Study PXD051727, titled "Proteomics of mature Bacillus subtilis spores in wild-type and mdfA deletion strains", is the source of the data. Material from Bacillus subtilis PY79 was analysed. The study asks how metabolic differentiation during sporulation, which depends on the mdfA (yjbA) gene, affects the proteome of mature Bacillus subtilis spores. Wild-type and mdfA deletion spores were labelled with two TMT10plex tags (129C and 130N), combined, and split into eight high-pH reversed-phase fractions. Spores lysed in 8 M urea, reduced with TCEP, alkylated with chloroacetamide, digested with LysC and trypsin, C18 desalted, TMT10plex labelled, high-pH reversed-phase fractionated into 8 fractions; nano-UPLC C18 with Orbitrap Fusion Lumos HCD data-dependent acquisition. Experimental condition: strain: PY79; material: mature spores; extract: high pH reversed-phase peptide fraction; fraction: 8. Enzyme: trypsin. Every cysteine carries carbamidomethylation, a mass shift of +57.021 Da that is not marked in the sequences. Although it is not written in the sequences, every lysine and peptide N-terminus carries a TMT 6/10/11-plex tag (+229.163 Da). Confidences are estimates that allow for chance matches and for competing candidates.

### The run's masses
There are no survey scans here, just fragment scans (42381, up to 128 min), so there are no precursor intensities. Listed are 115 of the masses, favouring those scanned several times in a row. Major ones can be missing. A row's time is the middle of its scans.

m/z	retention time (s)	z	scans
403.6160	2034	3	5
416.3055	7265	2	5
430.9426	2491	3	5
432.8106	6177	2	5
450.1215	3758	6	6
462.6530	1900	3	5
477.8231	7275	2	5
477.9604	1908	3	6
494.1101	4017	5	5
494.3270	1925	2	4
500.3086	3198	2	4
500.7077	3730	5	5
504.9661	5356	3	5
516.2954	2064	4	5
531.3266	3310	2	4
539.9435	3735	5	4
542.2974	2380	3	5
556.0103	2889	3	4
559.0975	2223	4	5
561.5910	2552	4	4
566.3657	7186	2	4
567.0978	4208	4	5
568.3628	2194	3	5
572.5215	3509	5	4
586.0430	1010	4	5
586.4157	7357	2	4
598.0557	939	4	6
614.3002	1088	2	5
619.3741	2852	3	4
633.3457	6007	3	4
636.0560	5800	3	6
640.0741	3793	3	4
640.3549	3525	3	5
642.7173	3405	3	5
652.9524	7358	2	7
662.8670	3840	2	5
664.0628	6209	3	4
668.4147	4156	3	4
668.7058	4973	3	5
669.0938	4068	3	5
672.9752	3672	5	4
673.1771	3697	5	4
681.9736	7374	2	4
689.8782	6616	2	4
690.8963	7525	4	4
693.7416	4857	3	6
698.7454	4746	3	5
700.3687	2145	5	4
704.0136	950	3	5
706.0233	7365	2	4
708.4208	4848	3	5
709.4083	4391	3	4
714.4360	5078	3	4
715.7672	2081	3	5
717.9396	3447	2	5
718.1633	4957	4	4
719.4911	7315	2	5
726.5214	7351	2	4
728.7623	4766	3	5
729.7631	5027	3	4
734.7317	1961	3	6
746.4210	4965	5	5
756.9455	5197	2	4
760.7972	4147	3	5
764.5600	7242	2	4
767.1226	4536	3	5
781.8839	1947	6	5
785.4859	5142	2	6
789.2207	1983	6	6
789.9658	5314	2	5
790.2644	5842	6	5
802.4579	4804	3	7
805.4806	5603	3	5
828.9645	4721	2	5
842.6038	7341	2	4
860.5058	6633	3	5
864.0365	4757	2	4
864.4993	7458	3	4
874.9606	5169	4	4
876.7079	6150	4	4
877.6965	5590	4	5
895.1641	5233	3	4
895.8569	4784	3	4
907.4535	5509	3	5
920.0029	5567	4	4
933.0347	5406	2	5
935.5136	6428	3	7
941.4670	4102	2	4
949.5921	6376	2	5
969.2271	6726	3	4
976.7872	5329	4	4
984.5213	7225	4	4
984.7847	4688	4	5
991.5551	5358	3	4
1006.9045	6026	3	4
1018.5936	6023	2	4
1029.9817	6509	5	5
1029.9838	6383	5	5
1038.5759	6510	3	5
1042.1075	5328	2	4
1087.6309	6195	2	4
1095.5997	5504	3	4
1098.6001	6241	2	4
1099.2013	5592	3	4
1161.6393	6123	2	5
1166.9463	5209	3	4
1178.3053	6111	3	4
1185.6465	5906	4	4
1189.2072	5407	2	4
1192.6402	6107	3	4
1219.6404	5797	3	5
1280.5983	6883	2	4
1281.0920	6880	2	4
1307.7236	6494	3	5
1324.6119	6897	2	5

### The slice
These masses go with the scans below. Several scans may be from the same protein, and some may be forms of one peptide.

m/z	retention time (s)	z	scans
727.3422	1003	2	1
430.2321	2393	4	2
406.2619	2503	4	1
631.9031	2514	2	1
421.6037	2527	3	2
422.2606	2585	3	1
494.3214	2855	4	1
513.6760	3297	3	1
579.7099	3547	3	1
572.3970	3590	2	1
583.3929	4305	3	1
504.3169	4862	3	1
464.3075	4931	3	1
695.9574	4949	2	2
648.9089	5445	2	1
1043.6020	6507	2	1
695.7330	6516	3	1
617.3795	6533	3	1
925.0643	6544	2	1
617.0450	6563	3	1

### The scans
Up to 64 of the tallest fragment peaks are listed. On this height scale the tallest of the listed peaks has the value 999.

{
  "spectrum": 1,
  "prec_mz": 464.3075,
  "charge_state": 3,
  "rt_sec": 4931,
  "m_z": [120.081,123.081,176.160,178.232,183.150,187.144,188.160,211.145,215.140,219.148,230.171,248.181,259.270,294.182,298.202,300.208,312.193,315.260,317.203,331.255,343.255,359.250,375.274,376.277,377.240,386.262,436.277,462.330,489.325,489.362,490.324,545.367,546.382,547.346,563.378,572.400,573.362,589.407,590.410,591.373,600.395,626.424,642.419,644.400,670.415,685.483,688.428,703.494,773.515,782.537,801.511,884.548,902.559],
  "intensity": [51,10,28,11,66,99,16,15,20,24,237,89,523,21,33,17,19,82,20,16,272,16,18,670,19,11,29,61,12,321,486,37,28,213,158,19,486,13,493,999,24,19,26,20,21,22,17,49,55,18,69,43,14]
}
Fragment annotation: y1 +K 376.28; y2 +I 489.36; y3 +T 590.41; y4 +I 703.49; b1 +L 343.26; b2 +F 490.32; b3 +T 591.37; b4 +P 688.43; b5 +I 801.51; b6 +T 902.56; y1-NH3 359.25; y3-H2O 572.40; y4-H2O 685.48; y5-H2O 782.54; b3-H2O 573.36; b4-H2O 670.42; b6-H2O 884.55; a1 315.26; a2 462.33; a3 563.38; a5 773.52; internal PI-CO 183.15; internal IT-CO 187.14; internal PI 211.15; internal IT 215.14; internal TPI-H2O 294.18; internal TPI 312.19; Imm-F 120.08; intact tag 230.17
Top hit: LFTPITIK (high)

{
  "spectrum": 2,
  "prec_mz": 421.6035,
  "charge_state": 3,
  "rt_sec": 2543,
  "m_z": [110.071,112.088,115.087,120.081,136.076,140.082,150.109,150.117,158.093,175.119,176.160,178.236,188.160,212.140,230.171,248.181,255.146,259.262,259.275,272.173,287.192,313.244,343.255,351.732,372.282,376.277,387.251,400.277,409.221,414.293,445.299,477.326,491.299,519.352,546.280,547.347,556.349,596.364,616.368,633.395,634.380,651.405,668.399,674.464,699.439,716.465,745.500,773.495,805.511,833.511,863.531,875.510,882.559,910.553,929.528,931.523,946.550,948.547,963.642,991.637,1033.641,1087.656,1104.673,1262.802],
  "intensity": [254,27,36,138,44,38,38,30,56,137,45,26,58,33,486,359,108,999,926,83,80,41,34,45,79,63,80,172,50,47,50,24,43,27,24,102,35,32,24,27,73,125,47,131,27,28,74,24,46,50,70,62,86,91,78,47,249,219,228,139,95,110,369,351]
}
Fragment annotation: y1 +R 175.12; y2 +P 272.17; y4 +SK 716.47; y5 +F 863.53; b1 +G 287.19; b2 +L 400.28; b3 +F 547.35; b4 +S 634.38; b5 +K 991.64; y1-NH3 158.09; y2-NH3 255.15; y4-NH3 699.44; b4-H2O 616.37; a2 372.28; a3 519.35; a5 963.64; parent 1262.80; Imm-R-NH3 112.09; Imm-F 120.08; intact tag 230.17
Top hit: GLFSKPR (high)

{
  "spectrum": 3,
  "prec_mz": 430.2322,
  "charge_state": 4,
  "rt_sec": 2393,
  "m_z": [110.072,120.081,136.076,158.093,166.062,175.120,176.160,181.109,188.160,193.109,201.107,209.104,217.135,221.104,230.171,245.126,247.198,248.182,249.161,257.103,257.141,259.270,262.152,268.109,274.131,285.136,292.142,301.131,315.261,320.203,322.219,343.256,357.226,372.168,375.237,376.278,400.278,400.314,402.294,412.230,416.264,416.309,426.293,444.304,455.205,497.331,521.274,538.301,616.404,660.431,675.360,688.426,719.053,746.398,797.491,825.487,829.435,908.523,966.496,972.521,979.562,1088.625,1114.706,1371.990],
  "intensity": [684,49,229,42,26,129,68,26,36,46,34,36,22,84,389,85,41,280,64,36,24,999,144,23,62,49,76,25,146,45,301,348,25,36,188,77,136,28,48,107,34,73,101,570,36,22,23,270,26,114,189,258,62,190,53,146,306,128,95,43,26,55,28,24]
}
Fragment annotation: y1 +R 175.12; y2 +S 262.15; y3 +I 375.24; y4 +Y 538.30; y5 +H 675.36; y6 +A 746.40; b1 +L 343.26; b2 +T 444.30; b4 +PF 688.43; b5 +H 825.49; b6 +M(+15.99) 972.52; y1-NH3 158.09; y2-NH3 245.13; y3-H2O 357.23; y4-NH3 521.27; y7-CH4SO 829.44; y8-CH4SO 966.50; b2-H2O 426.29; b6-CH4SO 908.52; b7-CH4SO 979.56; a1 315.26; a2 416.31; a4 660.43; a5 797.49; internal AH-CO 181.11; internal AH 209.10; internal FH-CO 257.14; internal FH 285.14; internal HY 301.13; internal AHY 372.17; Imm-H 110.07; Imm-F 120.08; Imm-Y 136.08; intact tag 230.17
Top hit: LTPFHM(+15.99)AHYISR (high)

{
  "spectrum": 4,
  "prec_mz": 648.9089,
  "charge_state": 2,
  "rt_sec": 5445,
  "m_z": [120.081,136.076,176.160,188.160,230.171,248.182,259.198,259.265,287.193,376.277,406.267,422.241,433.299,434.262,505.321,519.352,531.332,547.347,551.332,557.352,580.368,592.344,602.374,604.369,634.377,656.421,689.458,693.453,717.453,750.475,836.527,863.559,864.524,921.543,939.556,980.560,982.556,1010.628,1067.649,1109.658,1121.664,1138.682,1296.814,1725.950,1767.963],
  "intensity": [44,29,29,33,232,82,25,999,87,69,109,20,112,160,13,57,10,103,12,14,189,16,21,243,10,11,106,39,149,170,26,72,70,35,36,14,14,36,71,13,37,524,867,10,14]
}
Fragment annotation: y1 +K 376.28; y2 +G 433.30; y3 +F 580.37; y4 +I 693.45; y5 +G 750.48; y6 +L 863.56; y7 +F 1010.63; b1 +G 287.19; b2 +F 434.26; b3 +L 547.35; b4 +G 604.37; b5 +I 717.45; b6 +F 864.52; b7 +G 921.54; a1 259.20; a2 406.27; a3 519.35; a5 689.46; a6 836.53; parent 1296.81; Imm-F 120.08; intact tag 230.17
Top hit: GFLGIFGK (high)

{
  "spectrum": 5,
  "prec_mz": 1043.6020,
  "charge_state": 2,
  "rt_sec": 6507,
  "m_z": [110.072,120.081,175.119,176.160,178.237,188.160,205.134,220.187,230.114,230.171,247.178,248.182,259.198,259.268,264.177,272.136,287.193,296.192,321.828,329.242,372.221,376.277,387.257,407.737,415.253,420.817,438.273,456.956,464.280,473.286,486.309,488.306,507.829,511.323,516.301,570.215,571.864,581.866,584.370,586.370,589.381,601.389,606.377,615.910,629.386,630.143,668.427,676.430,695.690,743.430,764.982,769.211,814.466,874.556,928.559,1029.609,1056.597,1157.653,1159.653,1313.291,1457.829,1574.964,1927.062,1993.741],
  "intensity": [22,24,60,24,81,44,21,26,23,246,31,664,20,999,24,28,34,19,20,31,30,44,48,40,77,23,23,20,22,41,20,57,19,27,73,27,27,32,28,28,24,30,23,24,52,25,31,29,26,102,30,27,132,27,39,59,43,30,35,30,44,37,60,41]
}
Fragment annotation: y1 +R 175.12; y4 +ALN 473.29; y5 +L 586.37; y8 +LTQ 928.56; y9 +T 1029.61; b1 +G 287.19; b2 +Q 415.25; b3 +T 516.30; b4 +L 629.39; b5 +N 743.43; b6 +A 814.47; b8 +LE 1056.60; b9 +T 1157.65; y2-NH3 272.14; a1 259.20; a2 387.26; a3 488.31; a4 601.39; intact tag 230.17
Top hit: GQTLNALETLTQLALNR as its M+1 isotope (high)

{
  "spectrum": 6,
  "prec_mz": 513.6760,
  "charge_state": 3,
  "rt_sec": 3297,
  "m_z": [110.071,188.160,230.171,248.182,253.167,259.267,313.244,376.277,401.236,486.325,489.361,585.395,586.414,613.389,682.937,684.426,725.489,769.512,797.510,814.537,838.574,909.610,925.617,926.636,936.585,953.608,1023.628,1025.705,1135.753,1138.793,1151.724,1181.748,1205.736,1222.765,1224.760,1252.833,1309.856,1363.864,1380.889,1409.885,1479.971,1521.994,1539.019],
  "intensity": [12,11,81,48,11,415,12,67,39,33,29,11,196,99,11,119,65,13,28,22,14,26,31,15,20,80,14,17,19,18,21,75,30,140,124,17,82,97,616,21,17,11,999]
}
Fragment annotation: y1 +K 376.28; y2 +L 489.36; y3 +P 586.41; y6 +AIR 926.64; y7 +V 1025.71; y8 +I 1138.79; y9 +N 1252.83; b2 +GN 401.24; b4 +IV 613.39; b5 +A 684.43; b6 +I 797.51; b7 +R 953.61; y4-NH3 725.49; y5-NH3 838.57; y6-NH3 909.61; b7-NH3 936.59; a3 486.33; a4 585.40; a6 769.51; a7 925.62; parent 1539.02; intact tag 230.17
Top hit: GNIVAIRPLK (high)

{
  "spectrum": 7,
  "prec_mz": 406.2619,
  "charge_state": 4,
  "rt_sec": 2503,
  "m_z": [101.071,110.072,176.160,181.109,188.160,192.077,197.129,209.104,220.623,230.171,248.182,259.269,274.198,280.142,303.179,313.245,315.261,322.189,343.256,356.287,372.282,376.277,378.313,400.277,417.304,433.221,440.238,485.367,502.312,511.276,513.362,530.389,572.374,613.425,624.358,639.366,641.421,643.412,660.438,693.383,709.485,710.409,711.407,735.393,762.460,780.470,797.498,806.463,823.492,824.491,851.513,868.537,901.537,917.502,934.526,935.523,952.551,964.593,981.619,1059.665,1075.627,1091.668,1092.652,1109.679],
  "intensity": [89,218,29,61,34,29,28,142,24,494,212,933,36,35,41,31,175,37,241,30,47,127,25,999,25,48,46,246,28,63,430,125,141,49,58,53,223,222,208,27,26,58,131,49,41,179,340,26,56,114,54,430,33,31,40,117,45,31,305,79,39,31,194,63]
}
Fragment annotation: y1 +K 376.28; y4 +AGR 660.44; y5 +H 797.50; y6 +A 868.54; y7 +L 981.62; y8 +Q 1109.68; b1 +I 343.26; b2 +G 400.28; b3 +I 513.36; b4 +Q 641.42; y3-NH3 572.37; y4-NH3 643.41; y5-NH3 780.47; y6-NH3 851.51; y7-NH3 964.59; y8-NH3 1092.65; a1 315.26; a2 372.28; a3 485.37; a4 613.43; internal AH-CO 181.11; internal AH 209.10; internal AHA 280.14; internal LAH 322.19; Imm-Q 101.07; Imm-H 110.07; intact tag 230.17
Top hit: IGIQLAHAGRK (high)

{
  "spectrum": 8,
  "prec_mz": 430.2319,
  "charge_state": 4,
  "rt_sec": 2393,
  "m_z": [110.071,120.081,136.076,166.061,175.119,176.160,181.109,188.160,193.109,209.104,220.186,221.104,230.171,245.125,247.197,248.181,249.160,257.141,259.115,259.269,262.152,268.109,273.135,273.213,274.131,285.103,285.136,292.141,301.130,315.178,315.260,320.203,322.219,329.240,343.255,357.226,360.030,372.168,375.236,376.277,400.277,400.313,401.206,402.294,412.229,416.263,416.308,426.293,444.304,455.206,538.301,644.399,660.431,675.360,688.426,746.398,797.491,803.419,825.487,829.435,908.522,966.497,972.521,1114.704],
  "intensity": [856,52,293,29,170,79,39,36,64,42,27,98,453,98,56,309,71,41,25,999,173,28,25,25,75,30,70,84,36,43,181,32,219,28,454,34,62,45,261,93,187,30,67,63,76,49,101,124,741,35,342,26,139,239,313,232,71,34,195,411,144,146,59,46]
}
The same precursor as scan 3 and at about the same time. The peaks in common include scan 3's b5, b6, y1, y2, y3, y4, y5 and y6.
Fragment annotation: y1 +R 175.12; y2 +S 262.15; y3 +I 375.24; y4 +Y 538.30; y5 +H 675.36; y6 +A 746.40; b1 +L 343.26; b2 +T 444.30; b4 +PF 688.43; b5 +H 825.49; b6 +M(+15.99) 972.52; y2-NH3 245.13; y3-H2O 357.23; y7-CH4SO 829.44; y8-CH4SO 966.50; b2-H2O 426.29; b6-CH4SO 908.52; a1 315.26; a2 416.31; a4 660.43; a5 797.49; internal AH-CO 181.11; internal AH 209.10; internal FH-CO 257.14; internal HY-CO 273.14; internal HM(+15.99) 285.10; internal FH 285.14; internal HY 301.13; internal AHY 372.17; Imm-H 110.07; Imm-F 120.08; Imm-Y 136.08; intact tag 230.17
Top hit: LTPFHM(+15.99)AHYISR (high)

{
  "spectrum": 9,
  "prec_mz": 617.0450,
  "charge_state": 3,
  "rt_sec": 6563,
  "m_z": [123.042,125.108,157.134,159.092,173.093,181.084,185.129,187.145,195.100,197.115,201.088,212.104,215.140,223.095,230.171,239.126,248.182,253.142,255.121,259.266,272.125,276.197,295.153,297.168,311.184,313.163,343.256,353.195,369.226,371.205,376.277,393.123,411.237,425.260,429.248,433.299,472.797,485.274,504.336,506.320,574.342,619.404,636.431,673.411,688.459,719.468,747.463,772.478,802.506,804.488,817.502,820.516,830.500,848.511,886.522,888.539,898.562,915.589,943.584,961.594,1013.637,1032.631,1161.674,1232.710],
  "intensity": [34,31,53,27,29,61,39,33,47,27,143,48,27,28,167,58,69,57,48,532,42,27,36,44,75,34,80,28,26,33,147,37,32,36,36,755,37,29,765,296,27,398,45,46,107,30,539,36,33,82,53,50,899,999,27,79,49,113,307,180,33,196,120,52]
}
Fragment annotation: y1 +K 376.28; y2 +G 433.30; y3 +A 504.34; y5 +AI 688.46; y6 +E 817.50; y7 +A 888.54; b1 +L 343.26; b2 +Y 506.32; b3 +L 619.40; b4 +Q 747.46; b5 +T 848.51; b6 +I 961.59; b7 +A 1032.63; b8 +E 1161.67; b9 +A 1232.71; b5-H2O 830.50; b6-H2O 943.58; a4 719.47; a5 820.52; internal IA-CO 157.13; internal AE-CO 173.09; internal IA 185.13; internal TI-CO 187.15; internal AE 201.09; internal TI 215.14; internal AEA 272.13; intact tag 230.17
Top hit: LYLQTIAEAIAGK (high)
Likely interfering peptide: LSSGVVWSLPITLPVDAQK (4+), giving b4 574.34; b5 673.41; b6 772.48; y6 886.52

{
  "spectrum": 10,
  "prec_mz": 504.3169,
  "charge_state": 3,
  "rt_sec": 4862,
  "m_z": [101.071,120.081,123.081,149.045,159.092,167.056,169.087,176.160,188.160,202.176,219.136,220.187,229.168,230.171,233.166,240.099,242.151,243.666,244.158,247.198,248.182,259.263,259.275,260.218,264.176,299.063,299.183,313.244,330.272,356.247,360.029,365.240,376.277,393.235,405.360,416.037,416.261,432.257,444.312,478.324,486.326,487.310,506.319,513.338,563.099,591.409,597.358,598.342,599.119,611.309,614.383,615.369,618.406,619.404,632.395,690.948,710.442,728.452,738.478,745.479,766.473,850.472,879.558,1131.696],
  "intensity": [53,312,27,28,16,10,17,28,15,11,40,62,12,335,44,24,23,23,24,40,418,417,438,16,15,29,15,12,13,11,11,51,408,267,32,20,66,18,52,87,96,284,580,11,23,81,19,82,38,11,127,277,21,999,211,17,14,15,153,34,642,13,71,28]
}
Fragment annotation: y1 +K 376.28; y3 +QQ 632.40; y4 +L 745.48; b1 +Y 393.24; b2 +I 506.32; b3 +L 619.40; b4 +F 766.47; b5 +L 879.56; y2-H2O 486.33; y2-NH3 487.31; y2-NH3 2+ 244.16; y3-H2O 614.38; y3-NH3 615.37; y4-NH3 728.45; a1 365.24; a2 478.32; a3 591.41; a4 738.48; internal LQ 242.15; Imm-Q 101.07; Imm-F 120.08; intact tag 230.17
Top hit: YILFLQQK (high)

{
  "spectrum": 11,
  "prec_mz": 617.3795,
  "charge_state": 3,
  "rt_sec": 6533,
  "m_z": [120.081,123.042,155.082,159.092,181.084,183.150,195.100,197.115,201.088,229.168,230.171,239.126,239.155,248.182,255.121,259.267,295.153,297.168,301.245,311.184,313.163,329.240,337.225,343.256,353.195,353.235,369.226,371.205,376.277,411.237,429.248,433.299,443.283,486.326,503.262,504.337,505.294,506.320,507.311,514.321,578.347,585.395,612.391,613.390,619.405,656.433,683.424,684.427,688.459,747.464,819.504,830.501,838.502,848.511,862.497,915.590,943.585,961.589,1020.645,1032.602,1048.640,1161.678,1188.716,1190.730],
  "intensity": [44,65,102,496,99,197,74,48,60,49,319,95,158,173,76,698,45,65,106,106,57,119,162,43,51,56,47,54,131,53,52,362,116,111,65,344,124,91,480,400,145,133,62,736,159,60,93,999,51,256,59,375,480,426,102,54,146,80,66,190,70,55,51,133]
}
Fragment annotation: y1 +K 376.28; y2 +G 433.30; y3 +A 504.34; y5 +AI 688.46; b1 +L 343.26; b2 +Y 506.32; b3 +L 619.41; b4 +Q 747.46; b5 +T 848.51; b6 +I 961.59; b8 +AE 1161.68; y3-H2O 486.33; b5-H2O 830.50; b6-H2O 943.59; intact tag 230.17
Top hit: LYLQTIAEAIAGK as its M+1 isotope (high)

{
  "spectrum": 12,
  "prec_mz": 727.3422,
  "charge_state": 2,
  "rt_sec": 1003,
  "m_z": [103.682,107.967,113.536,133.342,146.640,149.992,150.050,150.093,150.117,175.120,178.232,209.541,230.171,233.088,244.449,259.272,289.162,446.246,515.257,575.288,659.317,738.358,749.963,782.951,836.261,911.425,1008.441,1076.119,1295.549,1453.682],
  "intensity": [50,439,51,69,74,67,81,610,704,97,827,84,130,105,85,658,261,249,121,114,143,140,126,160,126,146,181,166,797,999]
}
Fragment annotation: y1 +R 175.12; y2 +N 289.16; y4 +PE 515.26; y6 +GS 659.32; y9 +EYG 1008.44; b2 +TD 446.25; b3 +E 575.29; b4 +Y 738.36; parent 1453.68; intact tag 230.17
Top hit: TDEYGGSPENR (high)

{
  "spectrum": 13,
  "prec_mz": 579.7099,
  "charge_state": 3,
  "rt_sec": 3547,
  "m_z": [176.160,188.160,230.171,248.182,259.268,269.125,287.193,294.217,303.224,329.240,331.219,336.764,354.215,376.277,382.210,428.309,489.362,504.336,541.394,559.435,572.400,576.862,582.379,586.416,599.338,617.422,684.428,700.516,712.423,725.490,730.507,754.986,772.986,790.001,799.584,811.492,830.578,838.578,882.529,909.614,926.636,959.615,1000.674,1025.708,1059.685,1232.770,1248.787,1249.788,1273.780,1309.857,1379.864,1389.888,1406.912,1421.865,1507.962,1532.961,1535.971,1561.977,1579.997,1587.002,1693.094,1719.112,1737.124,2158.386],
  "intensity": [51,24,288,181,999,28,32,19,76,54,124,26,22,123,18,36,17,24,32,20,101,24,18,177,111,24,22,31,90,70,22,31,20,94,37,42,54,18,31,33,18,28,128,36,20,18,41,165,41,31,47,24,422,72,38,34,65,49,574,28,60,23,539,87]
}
Relative to scan 6, this peptide measures about 198.10 Da heavier. Recurring here: that scan's y1, y2, y3, y6 and y7. Moved by the same mass: scan 6's b2 to 599.34 (b4 here), b4 to 811.49 (b6 here), b5 to 882.53 (b7 here).
Fragment annotation: y1 +K 376.28; y2 +L 489.36; y3 +P 586.42; y5 2+ +IR 428.31; y6 +A 926.64; y7 +V 1025.71; y10 +GNI 1309.86; y11 +P 1406.91; b1 +T 331.22; b4 +PGN 599.34; b5 +I 712.42; b6 +V 811.49; b7 +A 882.53; y4-NH3 725.49; y5-NH3 838.58; y6-NH3 909.61; y11-NH3 1389.89; a1 303.22; a5 684.43; parent 1737.12; internal PGN 269.13; internal PGNI 382.21; intact tag 230.17
Top hit: TPGNIVAIRPLK (high)

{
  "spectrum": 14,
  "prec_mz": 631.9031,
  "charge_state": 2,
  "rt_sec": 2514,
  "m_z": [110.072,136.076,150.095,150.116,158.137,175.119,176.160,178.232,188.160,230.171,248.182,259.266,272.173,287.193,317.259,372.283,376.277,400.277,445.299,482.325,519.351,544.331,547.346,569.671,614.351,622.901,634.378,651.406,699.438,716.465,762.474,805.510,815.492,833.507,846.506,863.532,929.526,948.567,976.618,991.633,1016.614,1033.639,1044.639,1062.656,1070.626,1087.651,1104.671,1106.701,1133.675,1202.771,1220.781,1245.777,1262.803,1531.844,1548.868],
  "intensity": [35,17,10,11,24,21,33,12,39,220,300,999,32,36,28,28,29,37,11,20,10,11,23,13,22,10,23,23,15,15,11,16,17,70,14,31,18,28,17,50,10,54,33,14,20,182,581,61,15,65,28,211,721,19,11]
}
Same neutral mass as scan 2, in a different charge state and at about the same time. Recurring here: scan 2's b2, b3, b4, b5, y1, y2, y4 and y5.
Fragment annotation: y1 +R 175.12; y2 +P 272.17; y4 +SK 716.47; y5 +F 863.53; y6 +L 976.62; b1 +G 287.19; b2 +L 400.28; b3 +F 547.35; b4 +S 634.38; b5 +K 991.63; y4-NH3 699.44; y5-NH3 846.51; a2 372.28; a3 519.35; parent-H2O 2+ 622.90; parent 1262.80; intact tag 230.17
Top hit: GLFSKPR (fairly high)

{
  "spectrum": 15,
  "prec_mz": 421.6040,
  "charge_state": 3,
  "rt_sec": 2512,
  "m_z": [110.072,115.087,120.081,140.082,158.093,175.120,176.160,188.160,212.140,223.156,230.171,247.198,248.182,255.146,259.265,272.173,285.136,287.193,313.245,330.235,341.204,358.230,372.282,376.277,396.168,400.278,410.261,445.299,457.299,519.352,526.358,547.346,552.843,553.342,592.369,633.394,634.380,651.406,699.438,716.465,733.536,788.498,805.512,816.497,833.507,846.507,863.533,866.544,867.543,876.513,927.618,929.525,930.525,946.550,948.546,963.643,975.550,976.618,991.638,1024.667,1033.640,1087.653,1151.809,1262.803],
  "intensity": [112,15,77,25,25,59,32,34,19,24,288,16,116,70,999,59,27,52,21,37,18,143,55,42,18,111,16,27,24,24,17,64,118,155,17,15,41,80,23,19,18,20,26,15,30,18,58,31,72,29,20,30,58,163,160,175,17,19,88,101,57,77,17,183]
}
Same neutral mass as scan 14, in a different charge state and at about the same time. Shared peaks include that scan's b3, b4, b5, y1, y2, y4, y5 and y6.
Fragment annotation: y1 +R 175.12; y2 +P 272.17; y4 +SK 716.47; y5 +F 863.53; y6 +L 976.62; b1 +G 287.19; b2 +L 400.28; b3 +F 547.35; b4 +S 634.38; b5 +K 991.64; y1-NH3 158.09; y2-NH3 255.15; y4-NH3 699.44; y5-NH3 846.51; a2 372.28; a3 519.35; a5 963.64; parent 1262.80; Imm-F 120.08; intact tag 230.17
Top hit: GLFSKPR (high)

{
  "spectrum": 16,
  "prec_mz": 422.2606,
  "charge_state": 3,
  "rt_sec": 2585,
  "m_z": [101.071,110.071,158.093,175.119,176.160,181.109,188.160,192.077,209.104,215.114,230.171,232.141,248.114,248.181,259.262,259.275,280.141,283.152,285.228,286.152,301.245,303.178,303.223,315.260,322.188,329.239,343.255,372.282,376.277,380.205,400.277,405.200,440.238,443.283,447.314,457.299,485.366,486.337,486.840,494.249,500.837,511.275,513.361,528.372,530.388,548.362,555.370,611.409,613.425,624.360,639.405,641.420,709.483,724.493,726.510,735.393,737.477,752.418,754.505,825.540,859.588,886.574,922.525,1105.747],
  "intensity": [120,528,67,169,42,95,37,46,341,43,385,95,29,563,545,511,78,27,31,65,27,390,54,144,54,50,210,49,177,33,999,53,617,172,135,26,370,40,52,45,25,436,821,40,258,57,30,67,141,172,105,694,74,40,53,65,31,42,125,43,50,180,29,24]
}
Compared with scan 7, this peptide measures about 357.26 Da lighter. Shared peaks include that scan's b1, b2, b3 and b4. Shifted by that mass: that scan's y4 to 303.18 (y3 here), y5 to 440.24 (y4 here), y6 to 511.28 (y5 here), y7 to 624.36 (y6 here), y8 to 752.42 (y7 here).
Fragment annotation: y1 +R 175.12; y2 +G 232.14; y3 +A 303.18; y4 +H 440.24; y5 +A 511.28; y6 +L 624.36; y7 +Q 752.42; y9 +GI 922.53; b1 +I 343.26; b2 +G 400.28; b3 +I 513.36; b4 +Q 641.42; b5 +L 754.51; b6 +A 825.54; y1-NH3 158.09; y2-NH3 215.11; y3-NH3 286.15; y5-NH3 494.25; y7-NH3 735.39; b5-NH3 737.48; a1 315.26; a2 372.28; a3 485.37; a4 613.43; a5 726.51; internal AH-CO 181.11; internal AH 209.10; internal AHA 280.14; internal LAH 322.19; Imm-Q 101.07; Imm-H 110.07; intact tag 230.17
Top hit: IGIQLAHAGR (high)

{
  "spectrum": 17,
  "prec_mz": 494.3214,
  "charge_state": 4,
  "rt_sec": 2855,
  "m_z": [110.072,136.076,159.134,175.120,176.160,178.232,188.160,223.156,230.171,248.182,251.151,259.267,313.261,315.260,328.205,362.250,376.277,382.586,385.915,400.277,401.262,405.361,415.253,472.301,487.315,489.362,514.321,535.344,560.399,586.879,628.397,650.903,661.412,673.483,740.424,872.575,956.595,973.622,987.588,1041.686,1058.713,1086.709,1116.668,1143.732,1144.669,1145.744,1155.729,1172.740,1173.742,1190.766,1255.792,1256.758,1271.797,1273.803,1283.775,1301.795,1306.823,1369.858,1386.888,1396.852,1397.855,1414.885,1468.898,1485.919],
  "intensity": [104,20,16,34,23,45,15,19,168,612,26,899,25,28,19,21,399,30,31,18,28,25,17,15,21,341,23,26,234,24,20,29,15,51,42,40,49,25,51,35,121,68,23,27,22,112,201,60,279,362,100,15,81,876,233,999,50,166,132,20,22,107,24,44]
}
Fragment annotation: y1 +K 376.28; y2 +I 489.36; y3 +A 560.40; y4 +L 673.48; b3 +RKE 872.58; b4 +T 973.62; b4 2+ 487.32; b5 +L 1086.71; b6 +S 1173.74; b7 +Q 1301.80; b8 +L 1414.89; b8 3+ 472.30; b9 +A 1485.92; b4-NH3 956.60; b5-NH3 2+ 535.34; b6-H2O 1155.73; b8-NH3 1397.86; b9-NH3 1468.90; a5 1058.71; a6 1145.74; a7 1273.80; a8 1386.89; intact tag 230.17
Top hit: RKETLSQLAIK (high)

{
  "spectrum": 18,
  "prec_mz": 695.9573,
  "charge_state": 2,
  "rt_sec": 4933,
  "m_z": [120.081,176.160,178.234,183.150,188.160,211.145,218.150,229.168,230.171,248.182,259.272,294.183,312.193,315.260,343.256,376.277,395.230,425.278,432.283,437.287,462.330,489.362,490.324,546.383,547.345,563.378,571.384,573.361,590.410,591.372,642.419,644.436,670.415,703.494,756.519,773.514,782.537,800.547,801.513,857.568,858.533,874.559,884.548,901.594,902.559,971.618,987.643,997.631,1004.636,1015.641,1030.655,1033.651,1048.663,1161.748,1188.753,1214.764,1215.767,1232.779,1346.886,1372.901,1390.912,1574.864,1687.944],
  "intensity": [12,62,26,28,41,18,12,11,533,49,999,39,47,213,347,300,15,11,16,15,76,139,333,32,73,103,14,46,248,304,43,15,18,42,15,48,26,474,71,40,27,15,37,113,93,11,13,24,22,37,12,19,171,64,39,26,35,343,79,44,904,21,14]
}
Same neutral mass as scan 1, at another charge and at about the same time. Recurring here: scan 1's b2, b3, b5, b6, y1, y2, y3 and y4.
Fragment annotation: y1 +K 376.28; y2 +I 489.36; y3 +T 590.41; y4 +I 703.49; y5 +P 800.55; y6 +T 901.59; y7 +F 1048.66; b1 +L 343.26; b2 +F 490.32; b3 +T 591.37; b5 +PI 801.51; b6 +T 902.56; b7 +I 1015.64; y5-H2O 782.54; y7-H2O 1030.66; b3-H2O 573.36; b4-H2O 670.42; b6-H2O 884.55; b7-H2O 997.63; a1 315.26; a2 462.33; a3 563.38; a5 773.51; a6 874.56; a7 987.64; parent 1390.91; internal PI-CO 183.15; internal PI 211.15; internal TPI-H2O 294.18; internal TPI 312.19; internal PITI 425.28; Imm-F 120.08; intact tag 230.17
Top hit: LFTPITIK (high)

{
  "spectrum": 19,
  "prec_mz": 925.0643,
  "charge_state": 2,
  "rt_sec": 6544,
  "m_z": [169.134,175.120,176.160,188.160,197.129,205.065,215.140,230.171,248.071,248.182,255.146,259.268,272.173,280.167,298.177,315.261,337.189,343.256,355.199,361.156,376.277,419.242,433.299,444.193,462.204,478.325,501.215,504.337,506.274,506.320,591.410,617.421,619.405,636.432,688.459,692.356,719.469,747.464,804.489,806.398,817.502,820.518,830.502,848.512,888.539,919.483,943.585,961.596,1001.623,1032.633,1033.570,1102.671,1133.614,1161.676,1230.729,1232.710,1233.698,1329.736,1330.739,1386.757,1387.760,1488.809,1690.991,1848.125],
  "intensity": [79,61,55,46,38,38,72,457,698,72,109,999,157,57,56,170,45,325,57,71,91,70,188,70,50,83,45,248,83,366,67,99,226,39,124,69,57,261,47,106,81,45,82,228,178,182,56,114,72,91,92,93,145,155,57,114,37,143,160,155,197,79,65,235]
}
Same neutral mass as scan 9, at another charge and at about the same time. Shared peaks include scan 9's b8, b9, y1, y2, y3, y5, y6 and y7.
Fragment annotation: y1 +K 376.28; y2 +G 433.30; y3 +A 504.34; y4 +I 617.42; y5 +A 688.46; y6 +E 817.50; y7 +A 888.54; y8 +I 1001.62; y9 +T 1102.67; y10 +Q 1230.73; b1 +L 343.26; b2 +Y 506.32; b3 +L 619.41; b4 +Q 747.46; b5 +T 848.51; b6 +I 961.60; b7 +A 1032.63; b8 +E 1161.68; b9 +A 1232.71; b5-H2O 830.50; b6-H2O 943.59; a1 315.26; a2 478.33; a3 591.41; a4 719.47; a5 820.52; internal TI-H2O 197.13; internal TI 215.14; intact tag 230.17
Top hit: LYLQTIAEAIAGK (high)

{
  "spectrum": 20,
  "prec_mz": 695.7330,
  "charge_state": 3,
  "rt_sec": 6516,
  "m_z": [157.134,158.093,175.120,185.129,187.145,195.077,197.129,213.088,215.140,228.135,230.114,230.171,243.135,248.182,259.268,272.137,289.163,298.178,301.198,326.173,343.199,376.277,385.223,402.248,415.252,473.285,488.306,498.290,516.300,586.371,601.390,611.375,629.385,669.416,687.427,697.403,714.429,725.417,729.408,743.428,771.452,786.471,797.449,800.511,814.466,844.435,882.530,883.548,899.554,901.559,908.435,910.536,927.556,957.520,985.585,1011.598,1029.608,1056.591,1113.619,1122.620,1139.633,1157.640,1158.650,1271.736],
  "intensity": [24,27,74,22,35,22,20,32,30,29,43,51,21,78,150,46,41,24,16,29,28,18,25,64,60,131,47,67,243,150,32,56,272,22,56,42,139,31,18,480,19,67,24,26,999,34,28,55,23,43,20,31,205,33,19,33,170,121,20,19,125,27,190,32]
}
Fragment annotation: y1 +R 175.12; y2 +N 289.16; y3 +L 402.25; y4 +A 473.29; y5 +L 586.37; y6 +Q 714.43; y9 +TLT 1029.61; y10 +E 1158.65; y11 +L 1271.74; b2 +GQ 415.25; b3 +T 516.30; b4 +L 629.39; b5 +N 743.43; b6 +A 814.47; b7 +L 927.56; b8 +E 1056.59; b9 +T 1157.64; y1-NH3 158.09; y2-NH3 272.14; y3-NH3 385.22; y6-NH3 697.40; y9-H2O 1011.60; b3-H2O 498.29; b4-H2O 611.38; b5-H2O 725.42; b9-H2O 1139.63; a3 488.31; a4 601.39; a6 786.47; a7 899.55; internal AL-CO 157.13; internal AL 185.13; internal TL-CO 187.15; internal TL-H2O 197.13; internal TL 215.14; internal LN 228.14; internal QT 230.11; internal LE 243.14; internal QTL 343.20; intact tag 230.17
Top hit: GQTLNALETLTQLALNR (high)

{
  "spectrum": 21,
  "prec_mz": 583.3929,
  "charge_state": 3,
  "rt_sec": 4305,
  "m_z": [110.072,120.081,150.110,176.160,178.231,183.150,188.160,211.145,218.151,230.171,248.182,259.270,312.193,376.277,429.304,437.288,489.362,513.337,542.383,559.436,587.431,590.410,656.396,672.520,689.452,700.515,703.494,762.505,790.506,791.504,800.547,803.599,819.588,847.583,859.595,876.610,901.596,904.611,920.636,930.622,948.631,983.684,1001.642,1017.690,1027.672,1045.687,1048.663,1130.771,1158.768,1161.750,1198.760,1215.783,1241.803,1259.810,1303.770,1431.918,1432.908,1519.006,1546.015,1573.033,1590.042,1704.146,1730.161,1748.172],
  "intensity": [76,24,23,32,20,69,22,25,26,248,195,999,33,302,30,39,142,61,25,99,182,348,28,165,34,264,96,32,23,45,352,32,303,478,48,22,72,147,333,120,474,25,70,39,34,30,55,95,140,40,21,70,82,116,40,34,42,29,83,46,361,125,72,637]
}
Relative to scan 1, this peptide measures about 357.26 Da heavier. Shared peaks include that scan's y1, y2, y3 and y4. Moved by the same mass: that scan's b1 to 700.52 (b2 here), b2 to 847.58 (b3 here), b3 to 948.63 (b4 here), b4 to 1045.69 (b5 here), b5 to 1158.77 (b6 here).
Fragment annotation: y1 +K 376.28; y2 +I 489.36; y3 +T 590.41; y4 +I 703.49; y5 +P 800.55; y6 +T 901.60; y7 +F 1048.66; y8 +L 1161.75; b1 +K 587.43; b2 +L 700.52; b3 +F 847.58; b4 +T 948.63; b5 +P 1045.69; b6 +I 1158.77; b7 +T 1259.81; b4-H2O 930.62; b5-H2O 1027.67; b7-H2O 1241.80; a1 559.44; a2 672.52; a3 819.59; a4 920.64; a5 1017.69; a6 1130.77; parent 1748.17; internal PI-CO 183.15; internal PI 211.15; internal TPI 312.19; Imm-F 120.08; intact tag 230.17
Top hit: KLFTPITIK (high)

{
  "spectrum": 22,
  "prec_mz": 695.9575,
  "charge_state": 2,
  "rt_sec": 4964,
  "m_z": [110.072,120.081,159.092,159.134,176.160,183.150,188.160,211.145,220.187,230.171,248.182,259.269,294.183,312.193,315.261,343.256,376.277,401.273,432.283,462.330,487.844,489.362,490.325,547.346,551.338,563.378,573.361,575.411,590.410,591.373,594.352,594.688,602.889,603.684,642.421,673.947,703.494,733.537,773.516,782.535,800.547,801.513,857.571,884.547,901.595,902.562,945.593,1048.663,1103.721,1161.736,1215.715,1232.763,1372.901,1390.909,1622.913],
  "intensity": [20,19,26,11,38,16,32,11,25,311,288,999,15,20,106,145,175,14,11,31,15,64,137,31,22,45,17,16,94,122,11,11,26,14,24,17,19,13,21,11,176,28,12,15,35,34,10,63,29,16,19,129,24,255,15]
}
The same neutral mass as scan 1, in a different charge state. The peaks in common include that scan's b2, b3, b5, b6, y1, y2, y3 and y4.
Fragment annotation: y1 +K 376.28; y2 +I 489.36; y3 +T 590.41; y4 +I 703.49; y5 +P 800.55; y6 +T 901.60; y7 +F 1048.66; b1 +L 343.26; b2 +F 490.33; b3 +T 591.37; b5 +PI 801.51; b6 +T 902.56; y5-H2O 782.54; b3-H2O 573.36; b6-H2O 884.55; a1 315.26; a2 462.33; a3 563.38; a5 773.52; parent 1390.91; internal TPI-H2O 294.18; internal TPI 312.19; Imm-F 120.08; intact tag 230.17
Top hit: LFTPITIK (high)

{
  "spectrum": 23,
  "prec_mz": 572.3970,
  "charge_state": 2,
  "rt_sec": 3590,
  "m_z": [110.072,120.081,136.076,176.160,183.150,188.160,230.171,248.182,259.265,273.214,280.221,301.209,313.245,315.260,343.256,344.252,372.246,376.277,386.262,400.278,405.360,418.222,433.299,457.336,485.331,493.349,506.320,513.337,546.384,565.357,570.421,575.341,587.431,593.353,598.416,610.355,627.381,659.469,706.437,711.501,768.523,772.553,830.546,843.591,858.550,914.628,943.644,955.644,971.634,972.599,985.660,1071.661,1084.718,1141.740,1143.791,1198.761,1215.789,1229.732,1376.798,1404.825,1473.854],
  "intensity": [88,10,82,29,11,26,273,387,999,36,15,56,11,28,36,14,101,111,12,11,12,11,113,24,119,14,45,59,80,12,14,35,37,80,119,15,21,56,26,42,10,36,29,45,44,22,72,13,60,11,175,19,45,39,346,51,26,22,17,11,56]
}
Fragment annotation: y1 +K 376.28; y2 +G 433.30; y3 +I 546.38; y4 +L 659.47; y5 +L 772.55; y6 +A 843.59; b1 +A 301.21; b2 +A 372.25; b3 +L 485.33; b4 +L 598.42; b5 +I 711.50; b6 +G 768.52; a1 273.21; a2 344.25; a3 457.34; a4 570.42; parent 1143.79; intact tag 230.17
Top hit: AALLIGK (high)

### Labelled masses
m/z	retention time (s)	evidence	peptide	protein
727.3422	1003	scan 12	TDEYGGSPENR	namA
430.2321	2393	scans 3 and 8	LTPFHM(+15.99)AHYISR	namA
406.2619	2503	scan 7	IGIQLAHAGRK	namA
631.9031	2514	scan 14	GLFSKPR	mbl
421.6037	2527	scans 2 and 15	GLFSKPR	mbl
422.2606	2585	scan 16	IGIQLAHAGR	namA
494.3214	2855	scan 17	RKETLSQLAIK	khpB
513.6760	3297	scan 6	GNIVAIRPLK	mbl
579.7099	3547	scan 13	TPGNIVAIRPLK	mbl
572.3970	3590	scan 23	AALLIGK	khpB
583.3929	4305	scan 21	KLFTPITIK	namA
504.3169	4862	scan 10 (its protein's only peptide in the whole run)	YILFLQQK	dinB (rests on one peptide)
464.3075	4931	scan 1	LFTPITIK	namA
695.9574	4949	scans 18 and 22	LFTPITIK	namA
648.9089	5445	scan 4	GFLGIFGK	khpB
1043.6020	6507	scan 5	GQTLNALETLTQLALNR as its M+1 isotope	khpB
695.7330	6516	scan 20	GQTLNALETLTQLALNR	khpB
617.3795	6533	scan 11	LYLQTIAEAIAGK as its M+1 isotope	khpB
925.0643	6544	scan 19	LYLQTIAEAIAGK	khpB
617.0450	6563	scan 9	LYLQTIAEAIAGK	khpB

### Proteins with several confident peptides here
- Scans 1, 3, 7, 8, 12, 16, 18, 21 and 22: 6 peptides of NADPH dehydrogenase (namA, P54550). These scans cover residues 4-12, 37-48, 99-109 and 183-193 of its 338 residues.
- Scans 2, 6, 13, 14 and 15: 3 peptides of Cell shape-determining protein Mbl (mbl, P39751). These scans cover residues 55-66 and 91-97 of its 333 residues.
- Scans 4, 5, 9, 11, 17, 19, 20 and 23: 5 peptides of RNA-binding protein KhpB (khpB, Q01620). These scans cover residues 40-47, 66-78, 99-105, 107-123 and 142-152 of its 208 residues.